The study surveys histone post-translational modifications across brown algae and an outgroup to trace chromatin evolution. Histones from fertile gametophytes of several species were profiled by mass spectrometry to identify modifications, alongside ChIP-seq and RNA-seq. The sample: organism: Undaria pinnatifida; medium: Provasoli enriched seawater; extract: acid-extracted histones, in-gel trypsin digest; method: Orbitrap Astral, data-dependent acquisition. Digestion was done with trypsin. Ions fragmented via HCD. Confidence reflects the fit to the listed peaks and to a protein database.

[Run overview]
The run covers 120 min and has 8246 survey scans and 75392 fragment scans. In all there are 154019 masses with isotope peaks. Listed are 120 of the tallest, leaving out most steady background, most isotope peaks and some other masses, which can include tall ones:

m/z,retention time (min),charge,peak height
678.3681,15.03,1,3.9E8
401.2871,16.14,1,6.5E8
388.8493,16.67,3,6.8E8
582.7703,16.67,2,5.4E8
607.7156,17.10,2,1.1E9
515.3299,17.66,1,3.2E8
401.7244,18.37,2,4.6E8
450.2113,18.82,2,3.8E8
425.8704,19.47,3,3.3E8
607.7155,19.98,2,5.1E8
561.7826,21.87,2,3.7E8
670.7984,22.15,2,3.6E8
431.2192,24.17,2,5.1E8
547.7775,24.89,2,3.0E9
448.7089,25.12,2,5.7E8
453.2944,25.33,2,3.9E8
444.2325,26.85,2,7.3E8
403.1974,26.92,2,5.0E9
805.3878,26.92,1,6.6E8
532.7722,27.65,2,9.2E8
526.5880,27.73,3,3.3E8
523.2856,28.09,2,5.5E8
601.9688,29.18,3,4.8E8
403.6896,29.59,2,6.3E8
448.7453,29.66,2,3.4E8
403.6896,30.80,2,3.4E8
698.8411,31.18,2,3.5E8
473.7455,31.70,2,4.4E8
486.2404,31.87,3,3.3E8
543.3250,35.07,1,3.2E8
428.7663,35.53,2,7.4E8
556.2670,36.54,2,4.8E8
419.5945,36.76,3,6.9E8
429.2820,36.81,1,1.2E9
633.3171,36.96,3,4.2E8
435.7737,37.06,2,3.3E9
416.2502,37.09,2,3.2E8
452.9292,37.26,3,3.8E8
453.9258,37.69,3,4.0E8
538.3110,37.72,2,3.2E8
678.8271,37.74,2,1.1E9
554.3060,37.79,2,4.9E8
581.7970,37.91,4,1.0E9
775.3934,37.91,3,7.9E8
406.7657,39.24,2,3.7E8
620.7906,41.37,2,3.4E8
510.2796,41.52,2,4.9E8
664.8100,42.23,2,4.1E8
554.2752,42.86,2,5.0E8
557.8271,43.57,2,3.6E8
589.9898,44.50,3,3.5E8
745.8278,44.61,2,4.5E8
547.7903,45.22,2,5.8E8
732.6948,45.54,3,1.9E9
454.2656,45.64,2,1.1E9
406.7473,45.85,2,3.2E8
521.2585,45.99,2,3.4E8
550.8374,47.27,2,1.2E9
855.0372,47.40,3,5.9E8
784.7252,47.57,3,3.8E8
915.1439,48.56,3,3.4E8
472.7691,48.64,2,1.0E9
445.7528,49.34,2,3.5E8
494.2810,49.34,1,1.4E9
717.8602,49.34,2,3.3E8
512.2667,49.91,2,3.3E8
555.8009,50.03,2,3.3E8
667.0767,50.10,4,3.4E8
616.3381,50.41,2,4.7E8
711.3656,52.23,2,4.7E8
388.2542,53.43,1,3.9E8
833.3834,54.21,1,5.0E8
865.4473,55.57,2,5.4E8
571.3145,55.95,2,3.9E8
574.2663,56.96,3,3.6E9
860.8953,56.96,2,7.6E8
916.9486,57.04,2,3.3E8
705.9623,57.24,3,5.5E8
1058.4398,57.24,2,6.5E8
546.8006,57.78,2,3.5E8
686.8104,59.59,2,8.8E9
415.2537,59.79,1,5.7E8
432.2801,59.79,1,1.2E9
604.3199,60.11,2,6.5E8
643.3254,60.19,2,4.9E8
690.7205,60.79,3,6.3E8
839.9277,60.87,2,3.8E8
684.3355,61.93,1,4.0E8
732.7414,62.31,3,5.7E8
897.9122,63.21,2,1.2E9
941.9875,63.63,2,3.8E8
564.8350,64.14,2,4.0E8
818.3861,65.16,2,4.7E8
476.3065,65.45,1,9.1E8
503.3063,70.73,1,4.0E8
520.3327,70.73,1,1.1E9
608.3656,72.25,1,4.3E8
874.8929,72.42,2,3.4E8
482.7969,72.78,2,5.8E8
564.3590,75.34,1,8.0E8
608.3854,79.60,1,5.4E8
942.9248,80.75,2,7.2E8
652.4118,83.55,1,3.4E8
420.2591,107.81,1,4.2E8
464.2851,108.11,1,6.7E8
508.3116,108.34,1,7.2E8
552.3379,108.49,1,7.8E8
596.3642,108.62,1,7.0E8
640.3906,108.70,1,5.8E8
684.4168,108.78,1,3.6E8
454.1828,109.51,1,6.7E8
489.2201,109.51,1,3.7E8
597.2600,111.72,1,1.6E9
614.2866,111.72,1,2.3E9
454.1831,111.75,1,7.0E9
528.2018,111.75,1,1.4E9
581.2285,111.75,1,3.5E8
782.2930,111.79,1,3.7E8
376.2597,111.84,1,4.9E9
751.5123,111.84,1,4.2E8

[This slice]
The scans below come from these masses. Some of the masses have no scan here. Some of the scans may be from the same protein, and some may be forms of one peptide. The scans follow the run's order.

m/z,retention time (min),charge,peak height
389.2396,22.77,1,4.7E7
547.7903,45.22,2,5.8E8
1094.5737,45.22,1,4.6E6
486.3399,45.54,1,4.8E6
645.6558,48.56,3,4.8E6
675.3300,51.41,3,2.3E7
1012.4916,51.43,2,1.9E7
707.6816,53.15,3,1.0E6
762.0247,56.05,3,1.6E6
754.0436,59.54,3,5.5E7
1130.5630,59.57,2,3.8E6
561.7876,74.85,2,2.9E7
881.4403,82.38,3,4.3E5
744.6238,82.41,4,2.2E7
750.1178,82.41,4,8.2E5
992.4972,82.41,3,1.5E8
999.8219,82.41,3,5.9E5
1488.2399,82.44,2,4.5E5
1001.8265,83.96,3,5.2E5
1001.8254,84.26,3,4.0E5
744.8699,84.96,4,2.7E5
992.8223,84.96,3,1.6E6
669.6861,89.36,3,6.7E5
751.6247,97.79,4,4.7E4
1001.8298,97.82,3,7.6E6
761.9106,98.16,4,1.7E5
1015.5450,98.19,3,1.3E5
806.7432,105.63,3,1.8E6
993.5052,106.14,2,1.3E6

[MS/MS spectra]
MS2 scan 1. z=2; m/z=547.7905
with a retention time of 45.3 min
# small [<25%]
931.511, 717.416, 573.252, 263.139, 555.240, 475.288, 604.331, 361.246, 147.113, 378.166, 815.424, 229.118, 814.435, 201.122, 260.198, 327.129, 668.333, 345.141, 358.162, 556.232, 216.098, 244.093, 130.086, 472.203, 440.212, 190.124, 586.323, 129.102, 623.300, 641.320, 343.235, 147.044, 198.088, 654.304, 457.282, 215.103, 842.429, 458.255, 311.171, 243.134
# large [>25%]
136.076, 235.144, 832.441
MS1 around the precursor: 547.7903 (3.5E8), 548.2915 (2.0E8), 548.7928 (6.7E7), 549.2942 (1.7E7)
Putative peptide: YVDLENTIK, secure, 99%
Ion assignments: 129.10 y1-H2O | 130.09 y1-NH3 | 136.08 imm. Y | 147.11 y1 | 198.09 internal NT-H2O | 201.12 internal DL-CO | 215.10 internal VD | 216.10 internal NT | 229.12 internal DL | 235.14 a2 | 243.13 internal LE | 244.09 internal EN | 260.20 y2 | 263.14 b2 | 327.13 internal ENT-H2O | 343.24 y3-H2O | 345.14 internal ENT | 358.16 internal DLE | 361.25 y3 | 378.17 b3 | 457.28 y4-H2O | 472.20 internal DLEN | 475.29 y4 | 586.32 y5-H2O | 604.33 y5 | 717.42 y6 | 814.44 y7-H2O | 815.42 y7-NH3 | 832.44 y7 | 931.51 y8

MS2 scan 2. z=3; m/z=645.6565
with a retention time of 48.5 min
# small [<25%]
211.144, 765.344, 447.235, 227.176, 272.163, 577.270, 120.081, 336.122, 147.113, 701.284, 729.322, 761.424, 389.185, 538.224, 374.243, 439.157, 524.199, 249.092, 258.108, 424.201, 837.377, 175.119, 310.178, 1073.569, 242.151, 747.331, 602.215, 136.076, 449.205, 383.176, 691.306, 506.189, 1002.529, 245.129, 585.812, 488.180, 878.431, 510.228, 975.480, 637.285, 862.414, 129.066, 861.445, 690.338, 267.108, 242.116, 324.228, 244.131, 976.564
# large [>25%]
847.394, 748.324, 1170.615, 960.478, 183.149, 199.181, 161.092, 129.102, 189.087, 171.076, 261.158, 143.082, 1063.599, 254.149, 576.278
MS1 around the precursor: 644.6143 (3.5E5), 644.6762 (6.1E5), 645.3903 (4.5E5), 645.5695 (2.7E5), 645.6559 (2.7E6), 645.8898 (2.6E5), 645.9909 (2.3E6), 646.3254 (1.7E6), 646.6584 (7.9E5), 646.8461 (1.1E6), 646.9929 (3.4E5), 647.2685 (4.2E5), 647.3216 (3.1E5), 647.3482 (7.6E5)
Putative peptide: STSTM[+15.9949]LQPLIVGDEHYK, secure, 99%
Ion assignments: 129.10 y1-H2O | 136.08 imm. Y | 147.11 y1 | 161.09 a2 | 171.08 b2-H2O | 183.15 internal PL-CO | 189.09 b2 | 199.18 internal LI-CO | 211.14 internal PL | 227.18 internal LI | 242.15 internal LQ | 249.09 internal TM[+15.9949] | 258.11 b3-H2O | 267.11 internal EH | 310.18 y2 | 324.23 internal PLI | 336.12 internal STM[+15.9949] | 389.19 internal M[+15.9949]LQ | 424.20 y7++ | 439.16 internal GDEH | 447.24 y3 | 449.21 internal STM[+15.9949]L | 506.19 b5-H2O | 524.20 b5 | 576.28 y4 | 585.81 y10++ | 637.29 b6 | 691.31 y5 | 747.33 b7-H2O | 748.32 y6 | 765.34 b7 | 847.39 y7 | 960.48 y8 | 975.48 b9 | 1073.57 y9 | 1170.62 y10

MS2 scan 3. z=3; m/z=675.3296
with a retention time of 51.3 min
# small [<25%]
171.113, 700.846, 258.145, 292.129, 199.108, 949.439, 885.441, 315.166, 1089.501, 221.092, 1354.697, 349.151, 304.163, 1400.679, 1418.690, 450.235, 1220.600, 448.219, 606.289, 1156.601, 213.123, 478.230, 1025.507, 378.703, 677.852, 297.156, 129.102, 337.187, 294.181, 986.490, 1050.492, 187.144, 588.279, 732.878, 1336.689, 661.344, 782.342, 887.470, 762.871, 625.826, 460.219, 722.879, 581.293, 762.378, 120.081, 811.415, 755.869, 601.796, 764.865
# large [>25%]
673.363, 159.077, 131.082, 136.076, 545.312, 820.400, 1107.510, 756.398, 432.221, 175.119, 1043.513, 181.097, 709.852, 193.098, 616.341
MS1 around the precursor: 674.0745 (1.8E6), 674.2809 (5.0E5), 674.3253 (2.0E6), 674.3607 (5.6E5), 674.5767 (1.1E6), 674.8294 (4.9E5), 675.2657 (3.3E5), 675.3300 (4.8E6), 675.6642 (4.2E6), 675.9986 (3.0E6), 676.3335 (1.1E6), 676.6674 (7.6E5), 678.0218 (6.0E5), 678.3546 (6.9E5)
Putative peptide: SAVGYQPTLGTEM[+15.9949]GALQER, secure, 99%
Ion assignments: 131.08 a2 | 136.08 imm. Y | 159.08 b2 | 171.11 internal AV | 175.12 y1 | 181.10 internal PT-H2O | 193.10 internal GY-CO | 199.11 internal PT | 221.09 internal GY | 258.15 b3 | 292.13 internal YQ | 297.16 b4-H2O | 304.16 y2 | 315.17 b4 | 337.19 y6++ | 349.15 internal GYQ | 432.22 y3 | 448.22 internal VGYQ | 450.24 a5 | 460.22 b5-H2O | 478.23 b5 | 588.28 b6-H2O | 601.80 y11-H2O++ | 606.29 b6 | 616.34 y5 | 673.36 y6 | 677.85 y13-CH4SO++ | 700.85 y13-H2O++ | 709.85 y13++ | 756.40 y7-CH4SO | 820.40 y7 | 885.44 y8-CH4SO | 949.44 y8 | 986.49 y9-CH4SO | 1043.51 y10-CH4SO | 1050.49 y9 | 1089.50 y10-H2O | 1107.51 y10 | 1156.60 y11-CH4SO | 1220.60 y11 | 1354.70 y13-CH4SO | 1400.68 y13-H2O | 1418.69 y13

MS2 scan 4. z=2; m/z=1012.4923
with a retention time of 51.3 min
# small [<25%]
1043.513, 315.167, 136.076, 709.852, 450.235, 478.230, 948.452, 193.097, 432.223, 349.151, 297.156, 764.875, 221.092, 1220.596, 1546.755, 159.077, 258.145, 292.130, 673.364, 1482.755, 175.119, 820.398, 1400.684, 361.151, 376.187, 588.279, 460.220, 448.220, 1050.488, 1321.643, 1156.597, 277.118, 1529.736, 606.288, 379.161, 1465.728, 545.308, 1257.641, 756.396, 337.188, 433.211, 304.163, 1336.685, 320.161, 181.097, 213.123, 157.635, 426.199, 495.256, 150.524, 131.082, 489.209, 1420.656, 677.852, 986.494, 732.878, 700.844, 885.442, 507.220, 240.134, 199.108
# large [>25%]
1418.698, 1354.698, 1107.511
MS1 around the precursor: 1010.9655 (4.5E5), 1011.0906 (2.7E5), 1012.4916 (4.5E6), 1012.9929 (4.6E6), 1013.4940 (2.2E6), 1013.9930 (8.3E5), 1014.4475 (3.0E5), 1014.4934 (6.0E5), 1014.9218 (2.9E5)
The same neutral mass as scan 3, at another charge and at about the same time. Recurring here: that scan's y3, y6, y7, y9, y10, y11, y13 and y13++.
Putative peptide: SAVGYQPTLGTEM[+15.9949]GALQER, secure, 99%
Ion assignments: 131.08 a2 | 136.08 imm. Y | 159.08 b2 | 175.12 y1 | 181.10 internal PT-H2O | 193.10 internal GY-CO | 199.11 internal PT | 221.09 internal GY | 240.13 b3-H2O | 258.15 b3 | 292.13 internal YQ | 297.16 b4-H2O | 304.16 y2 | 315.17 b4 | 320.16 internal VGY | 349.15 internal GYQ | 432.22 y3 | 448.22 internal VGYQ | 450.24 a5 | 460.22 b5-H2O | 478.23 b5 | 545.31 y4 | 588.28 b6-H2O | 606.29 b6 | 673.36 y6 | 677.85 y13-CH4SO++ | 700.84 y13-H2O++ | 709.85 y13++ | 756.40 y7-CH4SO | 764.88 y14-H2O++ | 820.40 y7 | 885.44 y8-CH4SO | 986.49 y9-CH4SO | 1043.51 y10-CH4SO | 1050.49 y9 | 1107.51 y10 | 1156.60 y11-CH4SO | 1220.60 y11 | 1257.64 y12-CH4SO | 1321.64 y12 | 1354.70 y13-CH4SO | 1400.68 y13-H2O | 1418.70 y13 | 1482.76 y14-CH4SO | 1529.74 y14-NH3 | 1546.76 y14

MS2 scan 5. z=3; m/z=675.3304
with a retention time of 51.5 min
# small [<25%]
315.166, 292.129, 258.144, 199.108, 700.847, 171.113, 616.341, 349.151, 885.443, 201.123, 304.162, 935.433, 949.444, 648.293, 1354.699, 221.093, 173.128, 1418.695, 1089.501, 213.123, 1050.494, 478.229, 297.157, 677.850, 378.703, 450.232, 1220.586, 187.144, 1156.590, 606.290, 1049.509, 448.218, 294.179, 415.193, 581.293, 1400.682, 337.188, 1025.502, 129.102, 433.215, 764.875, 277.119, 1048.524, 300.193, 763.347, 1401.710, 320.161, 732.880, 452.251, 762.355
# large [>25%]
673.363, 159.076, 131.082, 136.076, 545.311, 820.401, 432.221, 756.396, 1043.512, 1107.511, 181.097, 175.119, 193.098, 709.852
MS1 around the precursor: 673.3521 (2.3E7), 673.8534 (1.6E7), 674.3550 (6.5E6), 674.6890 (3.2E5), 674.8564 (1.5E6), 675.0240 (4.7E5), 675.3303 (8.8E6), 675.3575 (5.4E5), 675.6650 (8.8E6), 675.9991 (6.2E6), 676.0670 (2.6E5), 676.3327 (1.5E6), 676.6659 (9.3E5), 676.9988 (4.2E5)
The same neutral mass as scan 4, in a different charge state and at about the same time. Recurring here: scan 4's y4, y6, y7, y9, y10, y11, y13 and y13++.
Putative peptide: SAVGYQPTLGTEM[+15.9949]GALQER, secure, 99%
Ion assignments: 131.08 a2 | 136.08 imm. Y | 159.08 b2 | 171.11 internal AV | 175.12 y1 | 181.10 internal PT-H2O | 193.10 internal GY-CO | 199.11 internal PT | 221.09 internal GY | 258.14 b3 | 292.13 internal YQ | 297.16 b4-H2O | 304.16 y2 | 315.17 b4 | 320.16 internal VGY | 337.19 y6++ | 349.15 internal GYQ | 415.19 y3-NH3 | 432.22 y3 | 448.22 internal VGYQ | 450.23 a5 | 478.23 b5 | 545.31 y4 | 606.29 b6 | 616.34 y5 | 673.36 y6 | 677.85 y13-CH4SO++ | 700.85 y13-H2O++ | 709.85 y13++ | 756.40 y7-CH4SO | 764.88 y14-H2O++ | 820.40 y7 | 885.44 y8-CH4SO | 949.44 y8 | 1043.51 y10-CH4SO | 1050.49 y9 | 1089.50 y10-H2O | 1107.51 y10 | 1156.59 y11-CH4SO | 1220.59 y11 | 1354.70 y13-CH4SO | 1400.68 y13-H2O | 1418.70 y13

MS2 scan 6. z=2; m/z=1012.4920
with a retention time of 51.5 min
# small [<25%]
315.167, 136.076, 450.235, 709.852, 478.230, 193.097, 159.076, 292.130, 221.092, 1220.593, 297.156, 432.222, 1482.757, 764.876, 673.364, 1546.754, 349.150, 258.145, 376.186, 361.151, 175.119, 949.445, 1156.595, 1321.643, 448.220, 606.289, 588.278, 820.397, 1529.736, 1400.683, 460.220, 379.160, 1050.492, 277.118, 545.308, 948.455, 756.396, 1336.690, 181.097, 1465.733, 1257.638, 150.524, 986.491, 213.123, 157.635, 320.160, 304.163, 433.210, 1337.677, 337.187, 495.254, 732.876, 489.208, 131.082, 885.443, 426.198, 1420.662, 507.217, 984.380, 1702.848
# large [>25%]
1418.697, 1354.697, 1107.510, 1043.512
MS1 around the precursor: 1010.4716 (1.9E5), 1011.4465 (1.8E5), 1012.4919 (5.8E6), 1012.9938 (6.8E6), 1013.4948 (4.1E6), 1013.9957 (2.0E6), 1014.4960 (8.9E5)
Same neutral mass as scan 5, at another charge and at about the same time. Shared peaks include that scan's y6, y7, y8, y9, y10, y11, y13 and y13++.
Putative peptide: SAVGYQPTLGTEM[+15.9949]GALQER, secure, 99%
Ion assignments: 131.08 a2 | 136.08 imm. Y | 159.08 b2 | 175.12 y1 | 193.10 internal GY-CO | 221.09 internal GY | 258.15 b3 | 292.13 internal YQ | 297.16 b4-H2O | 304.16 y2 | 315.17 b4 | 320.16 internal VGY | 349.15 internal GYQ | 432.22 y3 | 448.22 internal VGYQ | 450.24 a5 | 460.22 b5-H2O | 478.23 b5 | 545.31 y4 | 588.28 b6-H2O | 606.29 b6 | 673.36 y6 | 709.85 y13++ | 756.40 y7-CH4SO | 764.88 y14-H2O++ | 820.40 y7 | 885.44 y8-CH4SO | 949.45 y8 | 986.49 y9-CH4SO | 1043.51 y10-CH4SO | 1050.49 y9 | 1107.51 y10 | 1156.60 y11-CH4SO | 1220.59 y11 | 1257.64 y12-CH4SO | 1321.64 y12 | 1354.70 y13-CH4SO | 1400.68 y13-H2O | 1418.70 y13 | 1482.76 y14-CH4SO | 1529.74 y14-NH3 | 1546.75 y14 | 1702.85 y16-CH4SO

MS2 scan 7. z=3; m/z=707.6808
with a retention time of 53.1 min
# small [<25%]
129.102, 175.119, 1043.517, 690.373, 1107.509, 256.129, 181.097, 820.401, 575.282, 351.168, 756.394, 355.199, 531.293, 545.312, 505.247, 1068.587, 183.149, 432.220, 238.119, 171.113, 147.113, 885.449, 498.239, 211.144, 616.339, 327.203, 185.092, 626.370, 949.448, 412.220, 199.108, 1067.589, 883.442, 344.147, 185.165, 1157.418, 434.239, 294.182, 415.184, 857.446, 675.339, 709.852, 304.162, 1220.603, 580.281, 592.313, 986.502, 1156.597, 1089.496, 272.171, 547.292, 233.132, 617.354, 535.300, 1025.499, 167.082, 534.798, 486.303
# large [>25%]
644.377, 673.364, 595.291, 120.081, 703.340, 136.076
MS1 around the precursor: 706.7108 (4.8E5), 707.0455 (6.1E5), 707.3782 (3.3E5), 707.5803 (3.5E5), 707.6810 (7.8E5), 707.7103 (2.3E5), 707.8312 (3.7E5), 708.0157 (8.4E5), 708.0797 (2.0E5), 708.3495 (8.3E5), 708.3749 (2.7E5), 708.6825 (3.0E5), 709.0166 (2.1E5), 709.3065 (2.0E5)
Compared with scan 4, the neutral mass is about 97.05 Da heavier. Recurring here: scan 4's y1, y2, y3, y6, y7, y10, y11 and y13++. Moved by the same mass: that scan's b2 to 256.13 (b3 here), b3 to 355.20 (b4 here), b4 to 412.22 (b5 here), b5 to 575.28 (b6 here), b6 to 703.34 (b7 here).
Putative peptide: PSAVGYQPTLGTEM[+15.9949]GALQER, secure, 99%
Ion assignments: 136.08 imm. Y | 167.08 b2-H2O | 175.12 y1 | 185.09 b2 | 238.12 b3-H2O | 256.13 b3 | 304.16 y2 | 327.20 a4 | 355.20 b4 | 412.22 b5 | 432.22 y3 | 575.28 b6 | 616.34 y5 | 673.36 y6 | 703.34 b7 | 709.85 y13++ | 820.40 y7 | 885.45 y8-CH4SO | 949.45 y8 | 1043.52 y10-CH4SO | 1089.50 y10-H2O | 1107.51 y10 | 1156.60 y11-CH4SO | 1220.60 y11

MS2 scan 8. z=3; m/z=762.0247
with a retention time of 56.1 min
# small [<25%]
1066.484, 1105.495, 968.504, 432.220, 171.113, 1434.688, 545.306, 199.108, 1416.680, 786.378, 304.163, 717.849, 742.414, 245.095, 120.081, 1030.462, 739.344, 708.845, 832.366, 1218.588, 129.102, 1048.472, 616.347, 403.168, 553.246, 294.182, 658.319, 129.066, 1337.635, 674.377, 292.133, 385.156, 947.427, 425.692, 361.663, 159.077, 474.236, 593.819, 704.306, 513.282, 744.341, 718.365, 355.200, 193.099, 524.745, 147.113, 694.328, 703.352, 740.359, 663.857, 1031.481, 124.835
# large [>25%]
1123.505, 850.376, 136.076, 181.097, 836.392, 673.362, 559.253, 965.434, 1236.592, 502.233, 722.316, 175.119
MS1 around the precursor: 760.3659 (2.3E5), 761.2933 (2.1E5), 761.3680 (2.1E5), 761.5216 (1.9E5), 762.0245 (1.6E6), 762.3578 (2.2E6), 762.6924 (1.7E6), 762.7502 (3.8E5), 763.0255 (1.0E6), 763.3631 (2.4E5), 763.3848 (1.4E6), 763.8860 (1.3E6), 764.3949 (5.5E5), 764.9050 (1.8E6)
Compared with scan 7, this peptide measures about 163.03 Da heavier. Shared peaks include that scan's y1, y2, y3, y5 and y6.
Putative peptide: M[+15.9949]PSAVGYQPTLGTEM[+31.9898]GALQER, probable, 90%
Ion assignments: 129.07 internal GA | 136.08 imm. Y | 159.08 internal SA | 171.11 internal AV | 175.12 y1 | 181.10 b2-CH4SO | 199.11 internal PT | 245.10 b2 | 304.16 y2 | 355.20 internal PSAV | 385.16 b4-H2O | 403.17 b4 | 432.22 y3 | 474.24 a5 | 502.23 b5 | 524.75 y9-H2O++ | 545.31 y4 | 553.25 y10-H2O++ | 559.25 b6 | 616.35 y5 | 658.32 b7-CH4SO | 673.36 y6 | 704.31 b7-H2O | 708.85 y13-H2O++ | 717.85 y13++ | 722.32 b7 | 786.38 b8-CH4SO | 832.37 b8-H2O | 836.39 y7 | 850.38 b8 | 947.43 b9 | 965.43 y8 | 1030.46 b10-H2O | 1048.47 b10 | 1066.48 y9 | 1105.50 y10-H2O | 1123.51 y10 | 1218.59 b12 | 1236.59 y11 | 1337.64 y12 | 1416.68 y13-H2O | 1434.69 y13

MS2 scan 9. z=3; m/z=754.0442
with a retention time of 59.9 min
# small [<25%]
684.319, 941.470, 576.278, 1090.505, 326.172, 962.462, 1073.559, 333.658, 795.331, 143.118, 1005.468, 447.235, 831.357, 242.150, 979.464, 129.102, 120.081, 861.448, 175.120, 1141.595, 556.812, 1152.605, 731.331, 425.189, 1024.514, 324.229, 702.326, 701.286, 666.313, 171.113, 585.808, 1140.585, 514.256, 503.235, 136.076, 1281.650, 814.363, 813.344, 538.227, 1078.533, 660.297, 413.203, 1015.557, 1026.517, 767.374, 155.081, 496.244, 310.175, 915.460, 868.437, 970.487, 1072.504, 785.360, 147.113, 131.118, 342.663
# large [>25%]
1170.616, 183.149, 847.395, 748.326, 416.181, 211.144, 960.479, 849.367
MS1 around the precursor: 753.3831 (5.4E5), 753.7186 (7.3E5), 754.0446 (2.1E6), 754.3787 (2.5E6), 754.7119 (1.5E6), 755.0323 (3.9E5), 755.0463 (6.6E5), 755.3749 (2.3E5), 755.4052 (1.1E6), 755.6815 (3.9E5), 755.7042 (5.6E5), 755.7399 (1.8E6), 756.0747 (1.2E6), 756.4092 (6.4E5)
Against scan 2, this peptide measures about 325.16 Da heavier. Shared peaks include that scan's y3, y4, y6, y7, y8, y9, y10 and y10++. Shifted by that mass: scan 2's b2 to 514.26 (b5 here), b5 to 849.37 (b8 here), b7 to 1090.51 (b10 here).
Putative peptide: PLDSTSTM[+15.9949]LQPLIVGDEHYK, secure, 99%
Ion assignments: 129.10 y1-H2O | 136.08 imm. Y | 147.11 y1 | 183.15 a2 | 211.14 b2 | 242.15 internal LQ | 310.18 y2 | 324.23 internal PLI | 326.17 b3 | 413.20 b4 | 447.24 y3 | 496.24 b5-H2O | 514.26 b5 | 576.28 y4 | 585.81 y10++ | 684.32 b7-H2O | 702.33 b7 | 748.33 y6 | 831.36 b8-H2O | 847.40 y7 | 849.37 b8 | 915.46 y16-H2O++ | 960.48 y8 | 1026.52 b10-CH4SO | 1072.50 b10-H2O | 1073.56 y9 | 1090.51 b10 | 1152.61 y10-H2O | 1170.62 y10 | 1281.65 y11-NH3

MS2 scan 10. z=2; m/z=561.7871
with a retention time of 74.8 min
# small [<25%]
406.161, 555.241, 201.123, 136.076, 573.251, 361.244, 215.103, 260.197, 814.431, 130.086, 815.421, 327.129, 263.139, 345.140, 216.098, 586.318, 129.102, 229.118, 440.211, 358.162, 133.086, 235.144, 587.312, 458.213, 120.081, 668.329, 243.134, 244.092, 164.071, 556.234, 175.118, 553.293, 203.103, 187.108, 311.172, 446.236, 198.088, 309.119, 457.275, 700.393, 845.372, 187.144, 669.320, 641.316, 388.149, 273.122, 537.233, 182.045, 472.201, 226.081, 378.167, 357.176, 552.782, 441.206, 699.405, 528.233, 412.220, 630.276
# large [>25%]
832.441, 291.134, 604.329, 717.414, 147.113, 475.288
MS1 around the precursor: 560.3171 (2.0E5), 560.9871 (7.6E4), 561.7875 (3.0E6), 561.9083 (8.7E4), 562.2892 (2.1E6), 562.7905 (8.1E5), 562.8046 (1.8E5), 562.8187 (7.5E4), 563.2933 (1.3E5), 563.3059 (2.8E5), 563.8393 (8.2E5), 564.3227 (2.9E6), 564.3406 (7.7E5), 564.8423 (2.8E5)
Putative peptide: [+27.9949]-YVDLENTIK, uncertain, 45%; or none of these, uncertain, 55%
Ion assignments: 129.10 y1-H2O | 130.09 y1-NH3 | 136.08 imm. Y | 147.11 y1 | 164.07 a1 | 187.11 internal VD-CO | 198.09 internal NT-H2O | 201.12 internal DL-CO | 215.10 internal VD | 216.10 internal NT | 226.08 internal EN-H2O | 229.12 internal DL | 243.13 internal LE | 244.09 internal EN | 260.20 y2 | 263.14 a2 | 273.12 b2-H2O | 291.13 b2 | 327.13 internal ENT-H2O | 345.14 internal ENT | 357.18 internal LEN | 358.16 internal DLE | 361.24 y3 | 378.17 a3 | 388.15 b3-H2O | 406.16 b3 | 457.28 y4-H2O | 472.20 internal DLEN | 475.29 y4 | 552.78 prec-H2O++ | 586.32 y5-H2O | 604.33 y5 | 630.28 b5-H2O | 699.41 y6-H2O | 700.39 y6-NH3 | 717.41 y6 | 814.43 y7-H2O | 815.42 y7-NH3 | 832.44 y7 | 845.37 b7-H2O

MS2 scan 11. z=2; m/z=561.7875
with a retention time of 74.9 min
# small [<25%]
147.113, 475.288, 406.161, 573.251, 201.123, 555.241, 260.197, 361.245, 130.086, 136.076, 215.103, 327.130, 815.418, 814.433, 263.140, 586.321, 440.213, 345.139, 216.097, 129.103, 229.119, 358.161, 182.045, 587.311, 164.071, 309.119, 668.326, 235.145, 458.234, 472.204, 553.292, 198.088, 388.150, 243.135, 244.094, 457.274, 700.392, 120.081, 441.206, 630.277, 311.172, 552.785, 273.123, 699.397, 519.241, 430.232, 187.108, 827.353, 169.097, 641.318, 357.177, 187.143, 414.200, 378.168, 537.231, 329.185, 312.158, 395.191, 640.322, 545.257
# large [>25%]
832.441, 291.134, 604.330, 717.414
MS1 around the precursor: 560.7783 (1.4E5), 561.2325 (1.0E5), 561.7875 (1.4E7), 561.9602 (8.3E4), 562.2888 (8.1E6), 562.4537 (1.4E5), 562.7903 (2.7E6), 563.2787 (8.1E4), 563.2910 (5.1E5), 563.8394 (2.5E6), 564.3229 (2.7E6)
Relative to scan 1, the neutral mass is about 27.99 Da heavier. Recurring here: that scan's y1, y2, y3, y4, y5, y6 and y7. Shifted by that mass: that scan's b2 to 291.13, b3 to 406.16.
Putative peptide: [+27.9949]-YVDLENTIK, uncertain, 60%; or none of these, uncertain, 40%
Ion assignments: 129.10 y1-H2O | 130.09 y1-NH3 | 136.08 imm. Y | 147.11 y1 | 164.07 a1 | 187.11 internal VD-CO | 198.09 internal NT-H2O | 201.12 internal DL-CO | 215.10 internal VD | 216.10 internal NT | 229.12 internal DL | 243.14 internal LE | 244.09 internal EN | 260.20 y2 | 263.14 a2 | 273.12 b2-H2O | 291.13 b2 | 327.13 internal ENT-H2O | 345.14 internal ENT | 357.18 internal LEN | 358.16 internal DLE | 361.25 y3 | 378.17 a3 | 388.15 b3-H2O | 406.16 b3 | 457.27 y4-H2O | 472.20 internal DLEN | 475.29 y4 | 519.24 b4 | 552.79 prec-H2O++ | 586.32 y5-H2O | 604.33 y5 | 630.28 b5-H2O | 699.40 y6-H2O | 700.39 y6-NH3 | 717.41 y6 | 814.43 y7-H2O | 815.42 y7-NH3 | 832.44 y7

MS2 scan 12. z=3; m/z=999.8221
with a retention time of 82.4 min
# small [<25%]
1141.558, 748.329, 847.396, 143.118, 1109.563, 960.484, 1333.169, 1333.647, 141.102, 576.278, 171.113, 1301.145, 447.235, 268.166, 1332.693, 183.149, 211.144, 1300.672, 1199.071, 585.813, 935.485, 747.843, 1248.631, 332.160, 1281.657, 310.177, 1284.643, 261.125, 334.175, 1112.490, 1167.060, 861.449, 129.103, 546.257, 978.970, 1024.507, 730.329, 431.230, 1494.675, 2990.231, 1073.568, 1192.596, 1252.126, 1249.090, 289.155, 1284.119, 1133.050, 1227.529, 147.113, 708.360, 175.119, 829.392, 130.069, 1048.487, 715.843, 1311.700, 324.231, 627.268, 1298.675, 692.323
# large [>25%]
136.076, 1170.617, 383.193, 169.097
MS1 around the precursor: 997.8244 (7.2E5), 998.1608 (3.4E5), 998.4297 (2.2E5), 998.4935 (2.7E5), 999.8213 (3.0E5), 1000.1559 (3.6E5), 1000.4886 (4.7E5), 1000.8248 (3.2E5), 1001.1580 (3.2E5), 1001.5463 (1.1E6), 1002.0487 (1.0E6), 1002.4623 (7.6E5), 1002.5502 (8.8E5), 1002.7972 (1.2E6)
Relative to scan 9, this peptide measures about 737.33 Da heavier. Recurring here: that scan's y3, y4, y6, y7, y8, y9, y10 and y10++.
Putative peptide: GIYPAVDPLDSTSTM[+15.9949]LQPLIVGDEHYK + a sodium ion in place of a proton (+21.982 Da) (site open), probable, 90%
Ion assignments: 129.10 y1-H2O | 136.08 imm. Y | 141.10 internal PA-CO | 143.12 a2 | 147.11 y1 | 169.10 internal PA | 171.11 b2 | 183.15 internal PL-CO | 211.14 internal PL | 261.13 internal YP | 268.17 internal PAV | 310.18 y2 | 324.23 internal PLI | 332.16 internal YPA | 334.18 b3 | 383.19 internal PAVD | 431.23 b4 | 447.24 y3 | 576.28 y4 | 585.81 y10++ | 748.33 y6 | 829.39 y7-H2O | 847.40 y7 | 960.48 y8 | 1073.57 y9 | 1109.56 y20-CH4SO++ | 1133.05 y20-NH3++ | 1141.56 y20++ | 1170.62 y10 | 1199.07 y21++ | 1252.13 y23-CH4SO++ | 1281.66 y11-NH3 | 1284.12 y23++ | 1298.68 y11

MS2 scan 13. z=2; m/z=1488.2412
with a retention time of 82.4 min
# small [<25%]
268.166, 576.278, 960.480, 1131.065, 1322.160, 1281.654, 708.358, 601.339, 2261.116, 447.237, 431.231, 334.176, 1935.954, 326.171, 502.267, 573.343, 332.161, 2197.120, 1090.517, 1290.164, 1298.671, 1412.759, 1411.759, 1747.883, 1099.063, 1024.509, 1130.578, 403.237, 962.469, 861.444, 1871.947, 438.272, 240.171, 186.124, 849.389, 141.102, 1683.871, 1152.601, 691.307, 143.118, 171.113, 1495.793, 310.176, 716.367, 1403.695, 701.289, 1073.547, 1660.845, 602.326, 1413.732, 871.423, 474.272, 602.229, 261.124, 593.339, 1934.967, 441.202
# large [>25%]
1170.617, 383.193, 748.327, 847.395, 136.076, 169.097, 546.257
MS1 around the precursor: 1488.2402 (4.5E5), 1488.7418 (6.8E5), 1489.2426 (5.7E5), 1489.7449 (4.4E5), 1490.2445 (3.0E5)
Relative to scan 12, this peptide measures about 21.98 Da lighter. Shared peaks include that scan's y2, y3, y4, y6, y7, y8, y10 and y11.
Putative peptide: GIYPAVDPLDSTSTM[+15.9949]LQPLIVGDEHYK, secure, 99%
Ion assignments: 136.08 imm. Y | 141.10 internal PA-CO | 143.12 a2 | 169.10 internal PA | 171.11 b2 | 261.12 internal YP | 268.17 internal PAV | 310.18 y2 | 326.17 internal DPL | 332.16 internal YPA | 334.18 b3 | 383.19 internal PAVD | 403.24 a4 | 431.23 b4 | 441.20 internal DPLD | 447.24 y3 | 474.27 a5 | 502.27 b5 | 573.34 a6 | 576.28 y4 | 601.34 b6 | 691.31 y5 | 716.37 b7 | 748.33 y6 | 847.40 y7 | 960.48 y8 | 1152.60 y10-H2O | 1170.62 y10 | 1281.65 y11-NH3 | 1298.67 y11 | 1411.76 y12 | 1412.76 y12 isotope | 1934.97 y17 | 1935.95 y17 isotope

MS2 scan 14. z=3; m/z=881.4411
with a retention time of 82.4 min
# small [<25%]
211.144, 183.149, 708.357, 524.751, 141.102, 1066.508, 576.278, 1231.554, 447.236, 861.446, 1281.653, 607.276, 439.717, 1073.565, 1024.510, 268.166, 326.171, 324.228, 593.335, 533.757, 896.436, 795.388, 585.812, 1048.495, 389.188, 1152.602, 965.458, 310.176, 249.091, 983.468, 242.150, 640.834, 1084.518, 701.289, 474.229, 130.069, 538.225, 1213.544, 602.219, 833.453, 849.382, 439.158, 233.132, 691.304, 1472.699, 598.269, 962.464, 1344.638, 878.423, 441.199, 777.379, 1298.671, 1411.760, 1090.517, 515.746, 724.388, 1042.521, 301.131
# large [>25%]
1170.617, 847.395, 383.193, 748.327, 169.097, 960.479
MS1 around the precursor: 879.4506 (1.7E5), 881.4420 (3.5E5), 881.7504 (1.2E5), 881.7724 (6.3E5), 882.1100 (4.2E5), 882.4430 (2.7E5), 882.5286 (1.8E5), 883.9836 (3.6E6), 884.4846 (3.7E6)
Relative to scan 13, the neutral mass is about 333.17 Da lighter. Shared peaks include that scan's y4, y5, y6, y7, y8, y10, y11 and y12. Shifted by that mass: scan 13's b5 to 169.10 (b2 here), b6 to 268.17 (b3 here), b7 to 383.19 (b4 here).
Putative peptide: PAVDPLDSTSTM[+15.9949]LQPLIVGDEHYK, secure, 99%
Ion assignments: 141.10 a2 | 169.10 b2 | 183.15 internal PL-CO | 211.14 internal PL | 242.15 internal LQ | 249.09 internal TM[+15.9949] | 268.17 b3 | 301.13 internal HY | 310.18 y2 | 324.23 internal PLI | 326.17 internal DPL | 383.19 b4 | 389.19 internal M[+15.9949]LQ | 439.16 internal GDEH | 441.20 internal DPLD | 447.24 y3 | 576.28 y4 | 585.81 y10++ | 593.34 b6 | 640.83 y11-H2O++ | 691.30 y5 | 708.36 b7 | 748.33 y6 | 777.38 b8-H2O | 795.39 b8 | 847.40 y7 | 878.42 b9-H2O | 896.44 b9 | 960.48 y8 | 965.46 b10-H2O | 983.47 b10 | 1066.51 b11-H2O | 1073.57 y9 | 1084.52 b11 | 1152.60 y10-H2O | 1170.62 y10 | 1213.54 b12-H2O | 1231.55 b12 | 1281.65 y11-NH3 | 1298.67 y11 | 1344.64 b13 | 1411.76 y12 | 1472.70 b14

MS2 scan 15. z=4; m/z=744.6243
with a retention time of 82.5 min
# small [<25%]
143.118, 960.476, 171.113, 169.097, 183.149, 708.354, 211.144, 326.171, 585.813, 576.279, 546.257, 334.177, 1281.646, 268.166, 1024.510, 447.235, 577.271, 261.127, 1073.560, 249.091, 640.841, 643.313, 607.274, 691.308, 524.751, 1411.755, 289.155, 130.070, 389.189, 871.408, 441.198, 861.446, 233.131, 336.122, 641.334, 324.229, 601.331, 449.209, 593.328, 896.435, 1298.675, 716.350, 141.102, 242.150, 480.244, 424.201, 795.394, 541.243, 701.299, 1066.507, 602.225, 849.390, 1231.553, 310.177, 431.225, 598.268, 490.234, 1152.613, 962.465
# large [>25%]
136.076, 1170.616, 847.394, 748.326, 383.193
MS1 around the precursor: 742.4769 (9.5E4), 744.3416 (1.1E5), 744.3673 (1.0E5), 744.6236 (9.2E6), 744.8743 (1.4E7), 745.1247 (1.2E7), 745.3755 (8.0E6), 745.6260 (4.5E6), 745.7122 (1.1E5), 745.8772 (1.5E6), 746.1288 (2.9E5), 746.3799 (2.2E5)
Same neutral mass as scan 13, at another charge and at about the same time. Shared peaks include that scan's y4, y5, y6, y7, y8, y10, y11 and y12.
Putative peptide: GIYPAVDPLDSTSTM[+15.9949]LQPLIVGDEHYK, secure, 98%
Ion assignments: 136.08 imm. Y | 141.10 internal PA-CO | 143.12 a2 | 169.10 internal PA | 171.11 b2 | 183.15 internal PL-CO | 211.14 internal PL | 233.13 internal M[+15.9949]L-CO | 242.15 internal LQ | 249.09 internal TM[+15.9949] | 261.13 internal M[+15.9949]L | 268.17 internal PAV | 310.18 y2 | 324.23 internal PLI | 326.17 internal DPL | 334.18 b3 | 336.12 internal STM[+15.9949] | 383.19 internal PAVD | 424.20 y7++ | 431.23 b4 | 441.20 internal DPLD | 447.24 y3 | 449.21 internal STM[+15.9949]L | 480.24 internal PAVDP | 490.23 internal TM[+15.9949]LQ | 576.28 y4 | 585.81 y10++ | 593.33 internal PAVDPL | 601.33 b6 | 640.84 y11-H2O++ | 641.33 y11-NH3++ | 691.31 y5 | 748.33 y6 | 795.39 b8-H2O | 847.39 y7 | 960.48 y8 | 1073.56 y9 | 1152.61 y10-H2O | 1170.62 y10 | 1281.65 y11-NH3 | 1298.68 y11 | 1411.76 y12

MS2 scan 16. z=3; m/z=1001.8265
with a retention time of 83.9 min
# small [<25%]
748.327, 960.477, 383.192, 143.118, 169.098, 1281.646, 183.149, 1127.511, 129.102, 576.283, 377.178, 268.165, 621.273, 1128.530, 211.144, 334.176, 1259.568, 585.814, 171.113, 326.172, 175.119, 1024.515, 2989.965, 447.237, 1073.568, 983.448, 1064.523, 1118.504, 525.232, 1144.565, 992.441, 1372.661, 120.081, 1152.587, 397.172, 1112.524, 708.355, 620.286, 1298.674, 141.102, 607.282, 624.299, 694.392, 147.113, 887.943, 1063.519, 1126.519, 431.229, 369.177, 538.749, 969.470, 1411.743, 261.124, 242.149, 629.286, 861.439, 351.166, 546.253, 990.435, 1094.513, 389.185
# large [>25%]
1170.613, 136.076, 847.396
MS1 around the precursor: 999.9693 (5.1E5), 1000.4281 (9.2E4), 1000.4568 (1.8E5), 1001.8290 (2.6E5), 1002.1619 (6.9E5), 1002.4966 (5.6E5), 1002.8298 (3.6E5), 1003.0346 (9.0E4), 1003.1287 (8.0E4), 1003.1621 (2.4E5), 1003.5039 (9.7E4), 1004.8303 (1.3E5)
Putative peptide: GIYPAVDPLDSTS[+27.9949]TM[+15.9949]LQPLIVGDEHYK, uncertain, 40%; or GIYPAVDPLDSTST[+27.9949]M[+15.9949]LQPLIVGDEHYK, outside chance, 35%; or GIYPAVDPLDS[+27.9949]TSTM[+15.9949]LQPLIVGDEHYK, outside chance, 5%; or GIYPAVDPLDST[+27.9949]STM[+15.9949]LQPLIVGDEHYK, outside chance, 5%
Ion assignments for the leading candidate: 129.10 y1-H2O | 136.08 imm. Y | 141.10 internal PA-CO | 143.12 a2 | 147.11 y1 | 169.10 internal PA | 171.11 b2 | 183.15 internal PL-CO | 211.14 internal PL | 242.15 internal LQ | 261.12 internal YP | 268.17 internal PAV | 326.17 internal DPL | 334.18 b3 | 383.19 internal PAVD | 389.19 internal M[+15.9949]LQ | 431.23 b4 | 447.24 y3 | 576.28 y4 | 585.81 y10++ | 748.33 y6 | 847.40 y7 | 887.94 y15++ | 960.48 y8 | 1073.57 y9 | 1144.57 y20++ | 1152.59 y10-H2O | 1170.61 y10 | 1281.65 y11-NH3 | 1298.67 y11 | 1411.74 y12

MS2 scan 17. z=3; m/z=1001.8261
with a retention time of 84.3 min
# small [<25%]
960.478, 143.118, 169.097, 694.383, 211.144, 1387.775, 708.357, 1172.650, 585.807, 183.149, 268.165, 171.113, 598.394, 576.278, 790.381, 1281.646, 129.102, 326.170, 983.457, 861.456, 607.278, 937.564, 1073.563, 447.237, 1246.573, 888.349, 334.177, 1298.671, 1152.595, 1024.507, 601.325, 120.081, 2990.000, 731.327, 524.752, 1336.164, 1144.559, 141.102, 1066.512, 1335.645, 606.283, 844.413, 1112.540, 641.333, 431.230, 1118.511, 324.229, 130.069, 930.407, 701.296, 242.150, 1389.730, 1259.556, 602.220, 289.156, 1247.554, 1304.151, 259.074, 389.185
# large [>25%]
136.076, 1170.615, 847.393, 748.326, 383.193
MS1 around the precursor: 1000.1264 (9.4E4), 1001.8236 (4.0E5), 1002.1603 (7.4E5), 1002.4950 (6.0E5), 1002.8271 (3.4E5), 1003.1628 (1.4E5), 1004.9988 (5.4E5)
Putative peptide: GIYPAVDPLDSTST[+27.9949]M[+15.9949]LQPLIVGDEHYK, uncertain, 50%; or GIYPAVDPLDS[+27.9949]TSTM[+15.9949]LQPLIVGDEHYK, outside chance, 15%; or GIYPAVDPLDSTS[+27.9949]TM[+15.9949]LQPLIVGDEHYK, outside chance, 15%; or GIYPAVDPLDST[+27.9949]STM[+15.9949]LQPLIVGDEHYK, outside chance, 10%
Ion assignments for the leading candidate: 129.10 y1-H2O | 136.08 imm. Y | 141.10 internal PA-CO | 143.12 a2 | 169.10 internal PA | 171.11 b2 | 183.15 internal PL-CO | 211.14 internal PL | 242.15 internal LQ | 268.17 internal PAV | 324.23 internal PLI | 326.17 internal DPL | 334.18 b3 | 383.19 internal PAVD | 389.19 internal M[+15.9949]LQ | 431.23 b4 | 447.24 y3 | 576.28 y4 | 585.81 y10++ | 641.33 y11-NH3++ | 748.33 y6 | 844.41 y14++ | 847.39 y7 | 960.48 y8 | 1073.56 y9 | 1144.56 y20++ | 1152.60 y10-H2O | 1170.62 y10 | 1281.65 y11-NH3 | 1298.67 y11 | 1335.65 y24++

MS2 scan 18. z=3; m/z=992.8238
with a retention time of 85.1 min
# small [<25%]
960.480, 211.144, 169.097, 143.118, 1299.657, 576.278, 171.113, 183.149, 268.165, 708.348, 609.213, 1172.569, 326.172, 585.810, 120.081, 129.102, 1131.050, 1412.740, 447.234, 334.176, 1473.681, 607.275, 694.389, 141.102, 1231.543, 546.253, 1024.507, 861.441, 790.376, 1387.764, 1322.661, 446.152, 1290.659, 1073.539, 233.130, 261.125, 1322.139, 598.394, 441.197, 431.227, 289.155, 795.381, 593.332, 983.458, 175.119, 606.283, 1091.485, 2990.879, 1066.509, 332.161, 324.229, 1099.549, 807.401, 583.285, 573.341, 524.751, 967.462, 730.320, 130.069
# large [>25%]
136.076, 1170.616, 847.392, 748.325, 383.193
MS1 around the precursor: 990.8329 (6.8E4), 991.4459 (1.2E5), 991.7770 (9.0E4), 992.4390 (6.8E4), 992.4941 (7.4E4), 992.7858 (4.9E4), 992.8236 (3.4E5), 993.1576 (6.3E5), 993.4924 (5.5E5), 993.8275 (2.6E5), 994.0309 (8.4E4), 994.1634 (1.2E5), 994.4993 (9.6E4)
Compared with scan 15, the neutral mass is about 0.98 Da heavier. The peaks in common include that scan's b4, y3, y4, y6, y7, y8, y10 and y10++. Moved by the same mass: scan 15's y11 to 1299.66, y12 to 1412.74.
Putative peptide: GIYPAVDPLDSTSTM[+15.9949]LQ[+0.9840]PLIVGDEHYK, probable, 90%
Ion assignments: 129.10 y1-H2O | 136.08 imm. Y | 141.10 internal PA-CO | 143.12 a2 | 169.10 internal PA | 171.11 b2 | 183.15 internal PL-CO | 211.14 internal PL | 233.13 internal YP-CO | 261.13 internal YP | 268.17 internal PAV | 324.23 internal PLI | 326.17 internal DPL | 332.16 internal YPA | 334.18 b3 | 383.19 internal PAVD | 431.23 b4 | 441.20 internal DPLD | 447.23 y3 | 576.28 y4 | 585.81 y10++ | 593.33 internal PAVDPL | 730.32 y6-H2O | 748.33 y6 | 847.39 y7 | 960.48 y8 | 1131.05 y20++ | 1170.62 y10 | 1299.66 y11 | 1322.14 y24++ | 1412.74 y12

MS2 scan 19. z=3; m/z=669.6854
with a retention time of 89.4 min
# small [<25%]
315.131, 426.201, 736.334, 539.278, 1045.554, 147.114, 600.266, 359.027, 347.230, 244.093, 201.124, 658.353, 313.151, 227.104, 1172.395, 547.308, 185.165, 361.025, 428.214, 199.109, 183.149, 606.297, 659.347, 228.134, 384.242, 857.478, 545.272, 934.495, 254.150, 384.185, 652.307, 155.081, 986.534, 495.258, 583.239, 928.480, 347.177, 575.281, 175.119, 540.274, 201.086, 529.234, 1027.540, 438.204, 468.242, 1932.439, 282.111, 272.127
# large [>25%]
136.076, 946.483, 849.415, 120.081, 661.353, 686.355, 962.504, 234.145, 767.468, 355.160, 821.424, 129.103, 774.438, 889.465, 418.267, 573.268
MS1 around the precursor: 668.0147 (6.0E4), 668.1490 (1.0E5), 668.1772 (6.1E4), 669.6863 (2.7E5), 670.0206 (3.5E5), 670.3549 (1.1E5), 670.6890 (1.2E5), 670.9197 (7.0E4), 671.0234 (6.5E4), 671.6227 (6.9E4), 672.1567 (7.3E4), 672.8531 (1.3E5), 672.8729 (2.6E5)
Putative peptide: LPEQAFYLVGDINEAISK, secure, 99%
Ion assignments: 120.08 imm. F | 129.10 y1-H2O | 136.08 imm. Y | 147.11 y1 | 183.15 a2 | 199.11 internal PE-CO | 201.09 internal EA | 201.12 y4-NH3++ | 227.10 internal PE | 228.13 internal IN | 234.15 y2 | 244.09 internal NE | 272.13 internal VGD | 315.13 internal NEA | 347.23 y3 | 355.16 internal PEQ | 418.27 y4 | 426.20 internal PEQA | 428.21 internal INEA | 468.24 b4 | 495.26 internal AFYL | 539.28 b5 | 547.31 y5 | 573.27 internal PEQAF | 658.35 a6 | 661.35 y6 | 686.36 b6 | 736.33 internal PEQAFY | 774.44 y7 | 821.42 a7 | 849.42 b7 | 889.47 y8 | 928.48 y9-H2O | 946.48 y9 | 962.50 b8 | 1027.54 y10-H2O | 1045.55 y10

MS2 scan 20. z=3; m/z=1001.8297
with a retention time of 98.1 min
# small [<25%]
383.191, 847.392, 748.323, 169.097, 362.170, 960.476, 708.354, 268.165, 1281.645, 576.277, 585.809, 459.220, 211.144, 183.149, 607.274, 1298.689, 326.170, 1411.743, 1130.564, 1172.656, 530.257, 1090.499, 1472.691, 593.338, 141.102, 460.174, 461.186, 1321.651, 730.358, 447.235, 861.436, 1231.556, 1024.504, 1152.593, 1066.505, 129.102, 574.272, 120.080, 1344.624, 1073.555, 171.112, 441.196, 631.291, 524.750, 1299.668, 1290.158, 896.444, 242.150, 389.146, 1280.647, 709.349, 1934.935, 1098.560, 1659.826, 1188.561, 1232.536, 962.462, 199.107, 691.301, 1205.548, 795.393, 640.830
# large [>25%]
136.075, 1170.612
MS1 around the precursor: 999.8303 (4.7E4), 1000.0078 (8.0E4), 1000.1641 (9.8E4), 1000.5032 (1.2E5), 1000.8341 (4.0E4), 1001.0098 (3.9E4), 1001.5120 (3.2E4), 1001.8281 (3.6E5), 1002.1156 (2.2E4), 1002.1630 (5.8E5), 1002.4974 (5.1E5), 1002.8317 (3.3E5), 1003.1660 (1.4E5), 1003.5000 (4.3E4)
Relative to scan 15, the neutral mass is about 28.00 Da heavier. Recurring here: that scan's y6, y7, y8, y9, y10, y10++, y11 and y12. Shifted by that mass: that scan's b2 to 199.11, b3 to 362.17, b4 to 459.22.
Putative peptide: [+27.9949]-GIYPAVDPLDSTSTM[+15.9949]LQPLIVGDEHYK, probable, 90%
Ion assignments: 129.10 y1-H2O | 136.08 imm. Y | 141.10 internal PA-CO | 169.10 internal PA | 171.11 a2 | 183.15 internal PL-CO | 199.11 b2 | 211.14 internal PL | 242.15 internal LQ | 268.17 internal PAV | 326.17 internal DPL | 362.17 b3 | 383.19 internal PAVD | 441.20 internal DPLD | 447.24 y3 | 459.22 b4 | 530.26 b5 | 576.28 y4 | 585.81 y10++ | 640.83 y11-H2O++ | 691.30 y5 | 748.32 y6 | 847.39 y7 | 960.48 y8 | 1073.56 y9 | 1098.56 y20-CH4SO++ | 1130.56 y20++ | 1152.59 y10-H2O | 1170.61 y10 | 1280.65 y11-H2O | 1281.65 y11-NH3 | 1298.69 y11 | 1321.65 y24++ | 1344.62 b13 | 1411.74 y12 | 1659.83 y14 | 1934.94 y17

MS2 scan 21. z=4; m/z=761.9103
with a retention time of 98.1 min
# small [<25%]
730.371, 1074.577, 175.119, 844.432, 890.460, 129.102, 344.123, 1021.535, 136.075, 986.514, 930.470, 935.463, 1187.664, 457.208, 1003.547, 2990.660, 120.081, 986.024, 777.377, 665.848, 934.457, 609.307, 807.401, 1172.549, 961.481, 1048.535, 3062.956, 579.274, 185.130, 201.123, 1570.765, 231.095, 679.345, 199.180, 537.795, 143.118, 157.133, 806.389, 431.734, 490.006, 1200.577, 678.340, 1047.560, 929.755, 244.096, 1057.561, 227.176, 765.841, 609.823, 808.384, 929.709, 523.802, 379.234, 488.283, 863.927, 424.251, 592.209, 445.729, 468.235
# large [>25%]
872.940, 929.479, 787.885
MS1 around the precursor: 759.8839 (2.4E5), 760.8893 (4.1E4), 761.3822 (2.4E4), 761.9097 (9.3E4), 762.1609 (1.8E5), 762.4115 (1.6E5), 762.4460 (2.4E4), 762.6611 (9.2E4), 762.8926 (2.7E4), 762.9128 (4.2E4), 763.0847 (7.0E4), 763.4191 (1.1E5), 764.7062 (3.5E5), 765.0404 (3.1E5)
Putative peptide: YKELQDIIAILGIDELSEEDRLVVDR, probable, 95%
Ion assignments: 136.08 imm. Y | 157.13 internal IA-CO | 175.12 y1 | 185.13 internal IA | 199.18 internal II-CO | 201.12 internal LS | 227.18 internal II | 379.23 y6++ | 445.73 b7++ | 488.28 y4 | 537.80 b9++ | 609.31 y10++ | 665.85 y11++ | 730.37 y12++ | 777.38 b6 | 787.89 y13++ | 844.43 y14++ | 863.93 y15-H2O++ | 872.94 y15++ | 890.46 b7 | 929.48 y16++ | 986.02 y17++ | 986.51 b8-NH3 | 1003.55 b8 | 1021.54 y18++ | 1057.56 b9-NH3 | 1074.58 b9 | 1187.66 b10 | 1200.58 y10-NH3

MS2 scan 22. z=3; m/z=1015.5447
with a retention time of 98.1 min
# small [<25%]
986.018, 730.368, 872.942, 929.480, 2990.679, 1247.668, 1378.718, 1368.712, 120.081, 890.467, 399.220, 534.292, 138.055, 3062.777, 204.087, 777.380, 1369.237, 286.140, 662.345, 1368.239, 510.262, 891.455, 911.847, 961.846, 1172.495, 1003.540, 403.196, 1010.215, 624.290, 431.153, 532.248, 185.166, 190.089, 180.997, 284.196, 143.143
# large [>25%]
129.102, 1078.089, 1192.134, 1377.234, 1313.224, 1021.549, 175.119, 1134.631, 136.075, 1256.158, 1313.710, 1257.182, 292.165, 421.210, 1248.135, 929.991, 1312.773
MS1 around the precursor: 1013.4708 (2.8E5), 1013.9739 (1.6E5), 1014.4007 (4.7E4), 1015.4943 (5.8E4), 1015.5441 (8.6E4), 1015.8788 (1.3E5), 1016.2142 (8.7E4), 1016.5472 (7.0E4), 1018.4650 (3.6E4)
Same neutral mass as scan 21, in a different charge state and at about the same time. Recurring here: scan 21's b7, b8, y1, y12++, y15++, y16++, y17++ and y18++.
Putative peptide: YKELQDIIAILGIDELSEEDRLVVDR, probable, 90%
Ion assignments: 136.08 imm. Y | 175.12 y1 | 284.20 internal ILG | 286.14 internal GID | 292.17 b2 | 403.20 b3-H2O | 421.21 b3 | 534.29 b4 | 662.35 b5 | 730.37 y12++ | 777.38 b6 | 872.94 y15++ | 890.47 b7 | 929.48 y16++ | 986.02 y17++ | 1003.54 b8 | 1021.55 y18++ | 1078.09 y19++ | 1134.63 y20++ | 1192.13 y21++ | 1247.67 y22-NH3++ | 1256.16 y22++ | 1368.24 y24-H2O++ | 1368.71 y24-NH3++ | 1369.24 b24-H2O++ | 1377.23 y24++

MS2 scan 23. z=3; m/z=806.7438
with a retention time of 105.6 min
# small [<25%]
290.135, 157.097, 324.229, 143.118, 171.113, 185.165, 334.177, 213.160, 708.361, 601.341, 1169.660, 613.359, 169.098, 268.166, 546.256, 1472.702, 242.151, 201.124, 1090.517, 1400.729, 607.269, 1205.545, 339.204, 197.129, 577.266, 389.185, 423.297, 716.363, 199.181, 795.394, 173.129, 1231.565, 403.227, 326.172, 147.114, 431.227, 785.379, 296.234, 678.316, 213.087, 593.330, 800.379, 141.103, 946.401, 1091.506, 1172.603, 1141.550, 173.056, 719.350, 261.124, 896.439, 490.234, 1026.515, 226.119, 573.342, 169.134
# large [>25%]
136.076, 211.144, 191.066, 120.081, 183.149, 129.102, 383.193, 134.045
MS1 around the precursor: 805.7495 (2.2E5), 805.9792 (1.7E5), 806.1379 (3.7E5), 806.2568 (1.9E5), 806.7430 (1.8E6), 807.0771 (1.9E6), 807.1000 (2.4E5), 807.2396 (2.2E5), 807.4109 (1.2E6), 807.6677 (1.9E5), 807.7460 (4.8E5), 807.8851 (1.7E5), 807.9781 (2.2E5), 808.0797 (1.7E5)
Compared with scan 13, this peptide measures about 557.26 Da lighter. The peaks in common include scan 13's b2, b3, b4, b6 and b7. Moved by the same mass: scan 13's y5 to 134.05 (y1 here), y6 to 191.07 (y2 here), y7 to 290.14 (y3 here), y10 to 613.36 (y6 here).
Putative peptide: GIYPAVDPLDSTSTM[+15.9949]LQPLIVGD, probable, 90%
Ion assignments: 134.05 y1 | 136.08 imm. Y | 143.12 a2 | 171.11 b2 | 173.06 y2-H2O | 191.07 y2 | 268.17 internal PAV | 290.14 y3 | 324.23 internal PLI | 326.17 internal DPL | 334.18 b3 | 339.20 internal LQP | 383.19 internal PAVD | 389.19 internal M[+15.9949]LQ | 423.30 internal PLIV | 431.23 b4 | 490.23 internal TM[+15.9949]LQ | 573.34 a6 | 593.33 internal PAVDPL | 601.34 b6 | 613.36 y6 | 716.36 b7

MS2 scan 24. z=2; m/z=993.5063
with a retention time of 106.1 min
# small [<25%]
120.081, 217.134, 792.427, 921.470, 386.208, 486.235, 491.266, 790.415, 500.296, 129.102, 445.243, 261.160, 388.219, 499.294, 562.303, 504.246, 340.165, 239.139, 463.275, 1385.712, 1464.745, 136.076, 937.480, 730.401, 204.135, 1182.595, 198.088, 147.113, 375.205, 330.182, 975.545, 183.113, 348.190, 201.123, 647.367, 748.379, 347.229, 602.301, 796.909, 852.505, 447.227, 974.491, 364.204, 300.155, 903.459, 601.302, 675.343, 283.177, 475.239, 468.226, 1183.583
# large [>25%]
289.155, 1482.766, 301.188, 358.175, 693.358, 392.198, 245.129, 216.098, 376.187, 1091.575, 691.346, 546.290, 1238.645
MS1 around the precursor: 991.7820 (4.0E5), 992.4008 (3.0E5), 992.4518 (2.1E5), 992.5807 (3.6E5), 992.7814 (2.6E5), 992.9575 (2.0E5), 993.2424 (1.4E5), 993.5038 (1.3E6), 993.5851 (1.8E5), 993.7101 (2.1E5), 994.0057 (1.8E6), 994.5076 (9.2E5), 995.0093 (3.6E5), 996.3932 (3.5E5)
Putative peptide: [+27.9949]-FLSQPFFVAEVFTGSPGK, probable, 85%; or none of these, outside chance, 15%
Ion assignments: 120.08 imm. F | 129.10 y1-H2O | 147.11 y1 | 183.11 internal LS-H2O | 198.09 internal SQ-H2O | 201.12 internal LS | 204.14 y2 | 216.10 internal SQ | 217.13 internal PF-CO | 245.13 internal PF | 261.16 a2 | 283.18 y3-H2O | 289.16 b2 | 300.16 internal VAE | 301.19 y3 | 348.19 a3 | 358.18 b3-H2O | 376.19 b3 | 388.22 y4 | 392.20 internal PFF | 445.24 y5 | 447.23 internal FVAE | 486.24 b4-H2O | 491.27 internal PFFV | 504.25 b4 | 546.29 y6 | 562.30 internal PFFVA | 601.30 b5 | 675.34 y7-H2O | 691.35 internal PFFVAE | 693.36 y7 | 792.43 y8 | 796.91 y15-H2O++ | 903.46 y9-H2O | 921.47 y9 | 974.49 y10-H2O | 1091.58 y11 | 1238.65 y12 | 1385.71 y13 | 1464.75 y14-H2O | 1482.77 y14

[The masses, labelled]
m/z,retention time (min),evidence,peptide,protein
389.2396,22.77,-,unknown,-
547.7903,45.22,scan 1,YVDLENTIK,atpB
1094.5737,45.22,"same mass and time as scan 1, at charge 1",YVDLENTIK,atpB
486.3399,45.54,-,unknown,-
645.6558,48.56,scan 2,STSTM[+15.9949]LQPLIVGDEHYK,atpB
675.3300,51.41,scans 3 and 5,SAVGYQPTLGTEM[+15.9949]GALQER,atpB
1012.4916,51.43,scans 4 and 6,SAVGYQPTLGTEM[+15.9949]GALQER,atpB
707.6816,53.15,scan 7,PSAVGYQPTLGTEM[+15.9949]GALQER,atpB
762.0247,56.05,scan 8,M[+15.9949]PSAVGYQPTLGTEM[+31.9898]GALQER,atpB
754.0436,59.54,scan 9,PLDSTSTM[+15.9949]LQPLIVGDEHYK,atpB
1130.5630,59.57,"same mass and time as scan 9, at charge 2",PLDSTSTM[+15.9949]LQPLIVGDEHYK,atpB
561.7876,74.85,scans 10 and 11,[+27.9949]-YVDLENTIK (uncertain),"atpB, if the peptide is right"
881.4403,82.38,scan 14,PAVDPLDSTSTM[+15.9949]LQPLIVGDEHYK,atpB
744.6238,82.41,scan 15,GIYPAVDPLDSTSTM[+15.9949]LQPLIVGDEHYK,atpB
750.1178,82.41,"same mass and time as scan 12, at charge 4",GIYPAVDPLDSTSTM[+15.9949]LQPLIVGDEHYK with a sodium ion in place of a proton (+21.982 Da) (unlocalised),atpB
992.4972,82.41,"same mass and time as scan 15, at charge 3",GIYPAVDPLDSTSTM[+15.9949]LQPLIVGDEHYK,atpB
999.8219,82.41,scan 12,"GIYPAVDPLDSTSTM[+15.9949]LQPLIVGDEHYK plus a sodium ion in place of a proton (+21.982 Da), site not determined",atpB
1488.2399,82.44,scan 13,GIYPAVDPLDSTSTM[+15.9949]LQPLIVGDEHYK,atpB
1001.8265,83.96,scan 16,GIYPAVDPLDSTS[+27.9949]TM[+15.9949]LQPLIVGDEHYK (site uncertain),atpB
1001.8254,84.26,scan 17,GIYPAVDPLDSTST[+27.9949]M[+15.9949]LQPLIVGDEHYK (site uncertain),atpB
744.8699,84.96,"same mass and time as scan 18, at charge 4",GIYPAVDPLDSTSTM[+15.9949]LQ[+0.9840]PLIVGDEHYK,atpB
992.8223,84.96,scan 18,GIYPAVDPLDSTSTM[+15.9949]LQ[+0.9840]PLIVGDEHYK,atpB
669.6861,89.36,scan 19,LPEQAFYLVGDINEAISK,atpB
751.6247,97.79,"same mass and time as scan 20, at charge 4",[+27.9949]-GIYPAVDPLDSTSTM[+15.9949]LQPLIVGDEHYK,atpB
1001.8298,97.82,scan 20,[+27.9949]-GIYPAVDPLDSTSTM[+15.9949]LQPLIVGDEHYK,atpB
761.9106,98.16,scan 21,YKELQDIIAILGIDELSEEDRLVVDR,atpB
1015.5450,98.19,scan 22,YKELQDIIAILGIDELSEEDRLVVDR,atpB
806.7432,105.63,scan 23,GIYPAVDPLDSTSTM[+15.9949]LQPLIVGD,atpB
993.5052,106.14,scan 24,[+27.9949]-FLSQPFFVAEVFTGSPGK,atpB

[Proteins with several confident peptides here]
- Scans 1, 2, 3, 4, 5, 6, 7, 8, 9, 12, 13, 14, 15, 16, 17, 18, 19, 20, 21, 22, 23 and 24: 12 peptides of ATP synthase subunit beta (atpB, A0A6B7ILI1, Scytosiphon promiscuus). These scans cover residues 281-301, 349-375, 387-412, 419-445 and 458-475 of its 481 residues. Scans 10 and 11 may belong here too.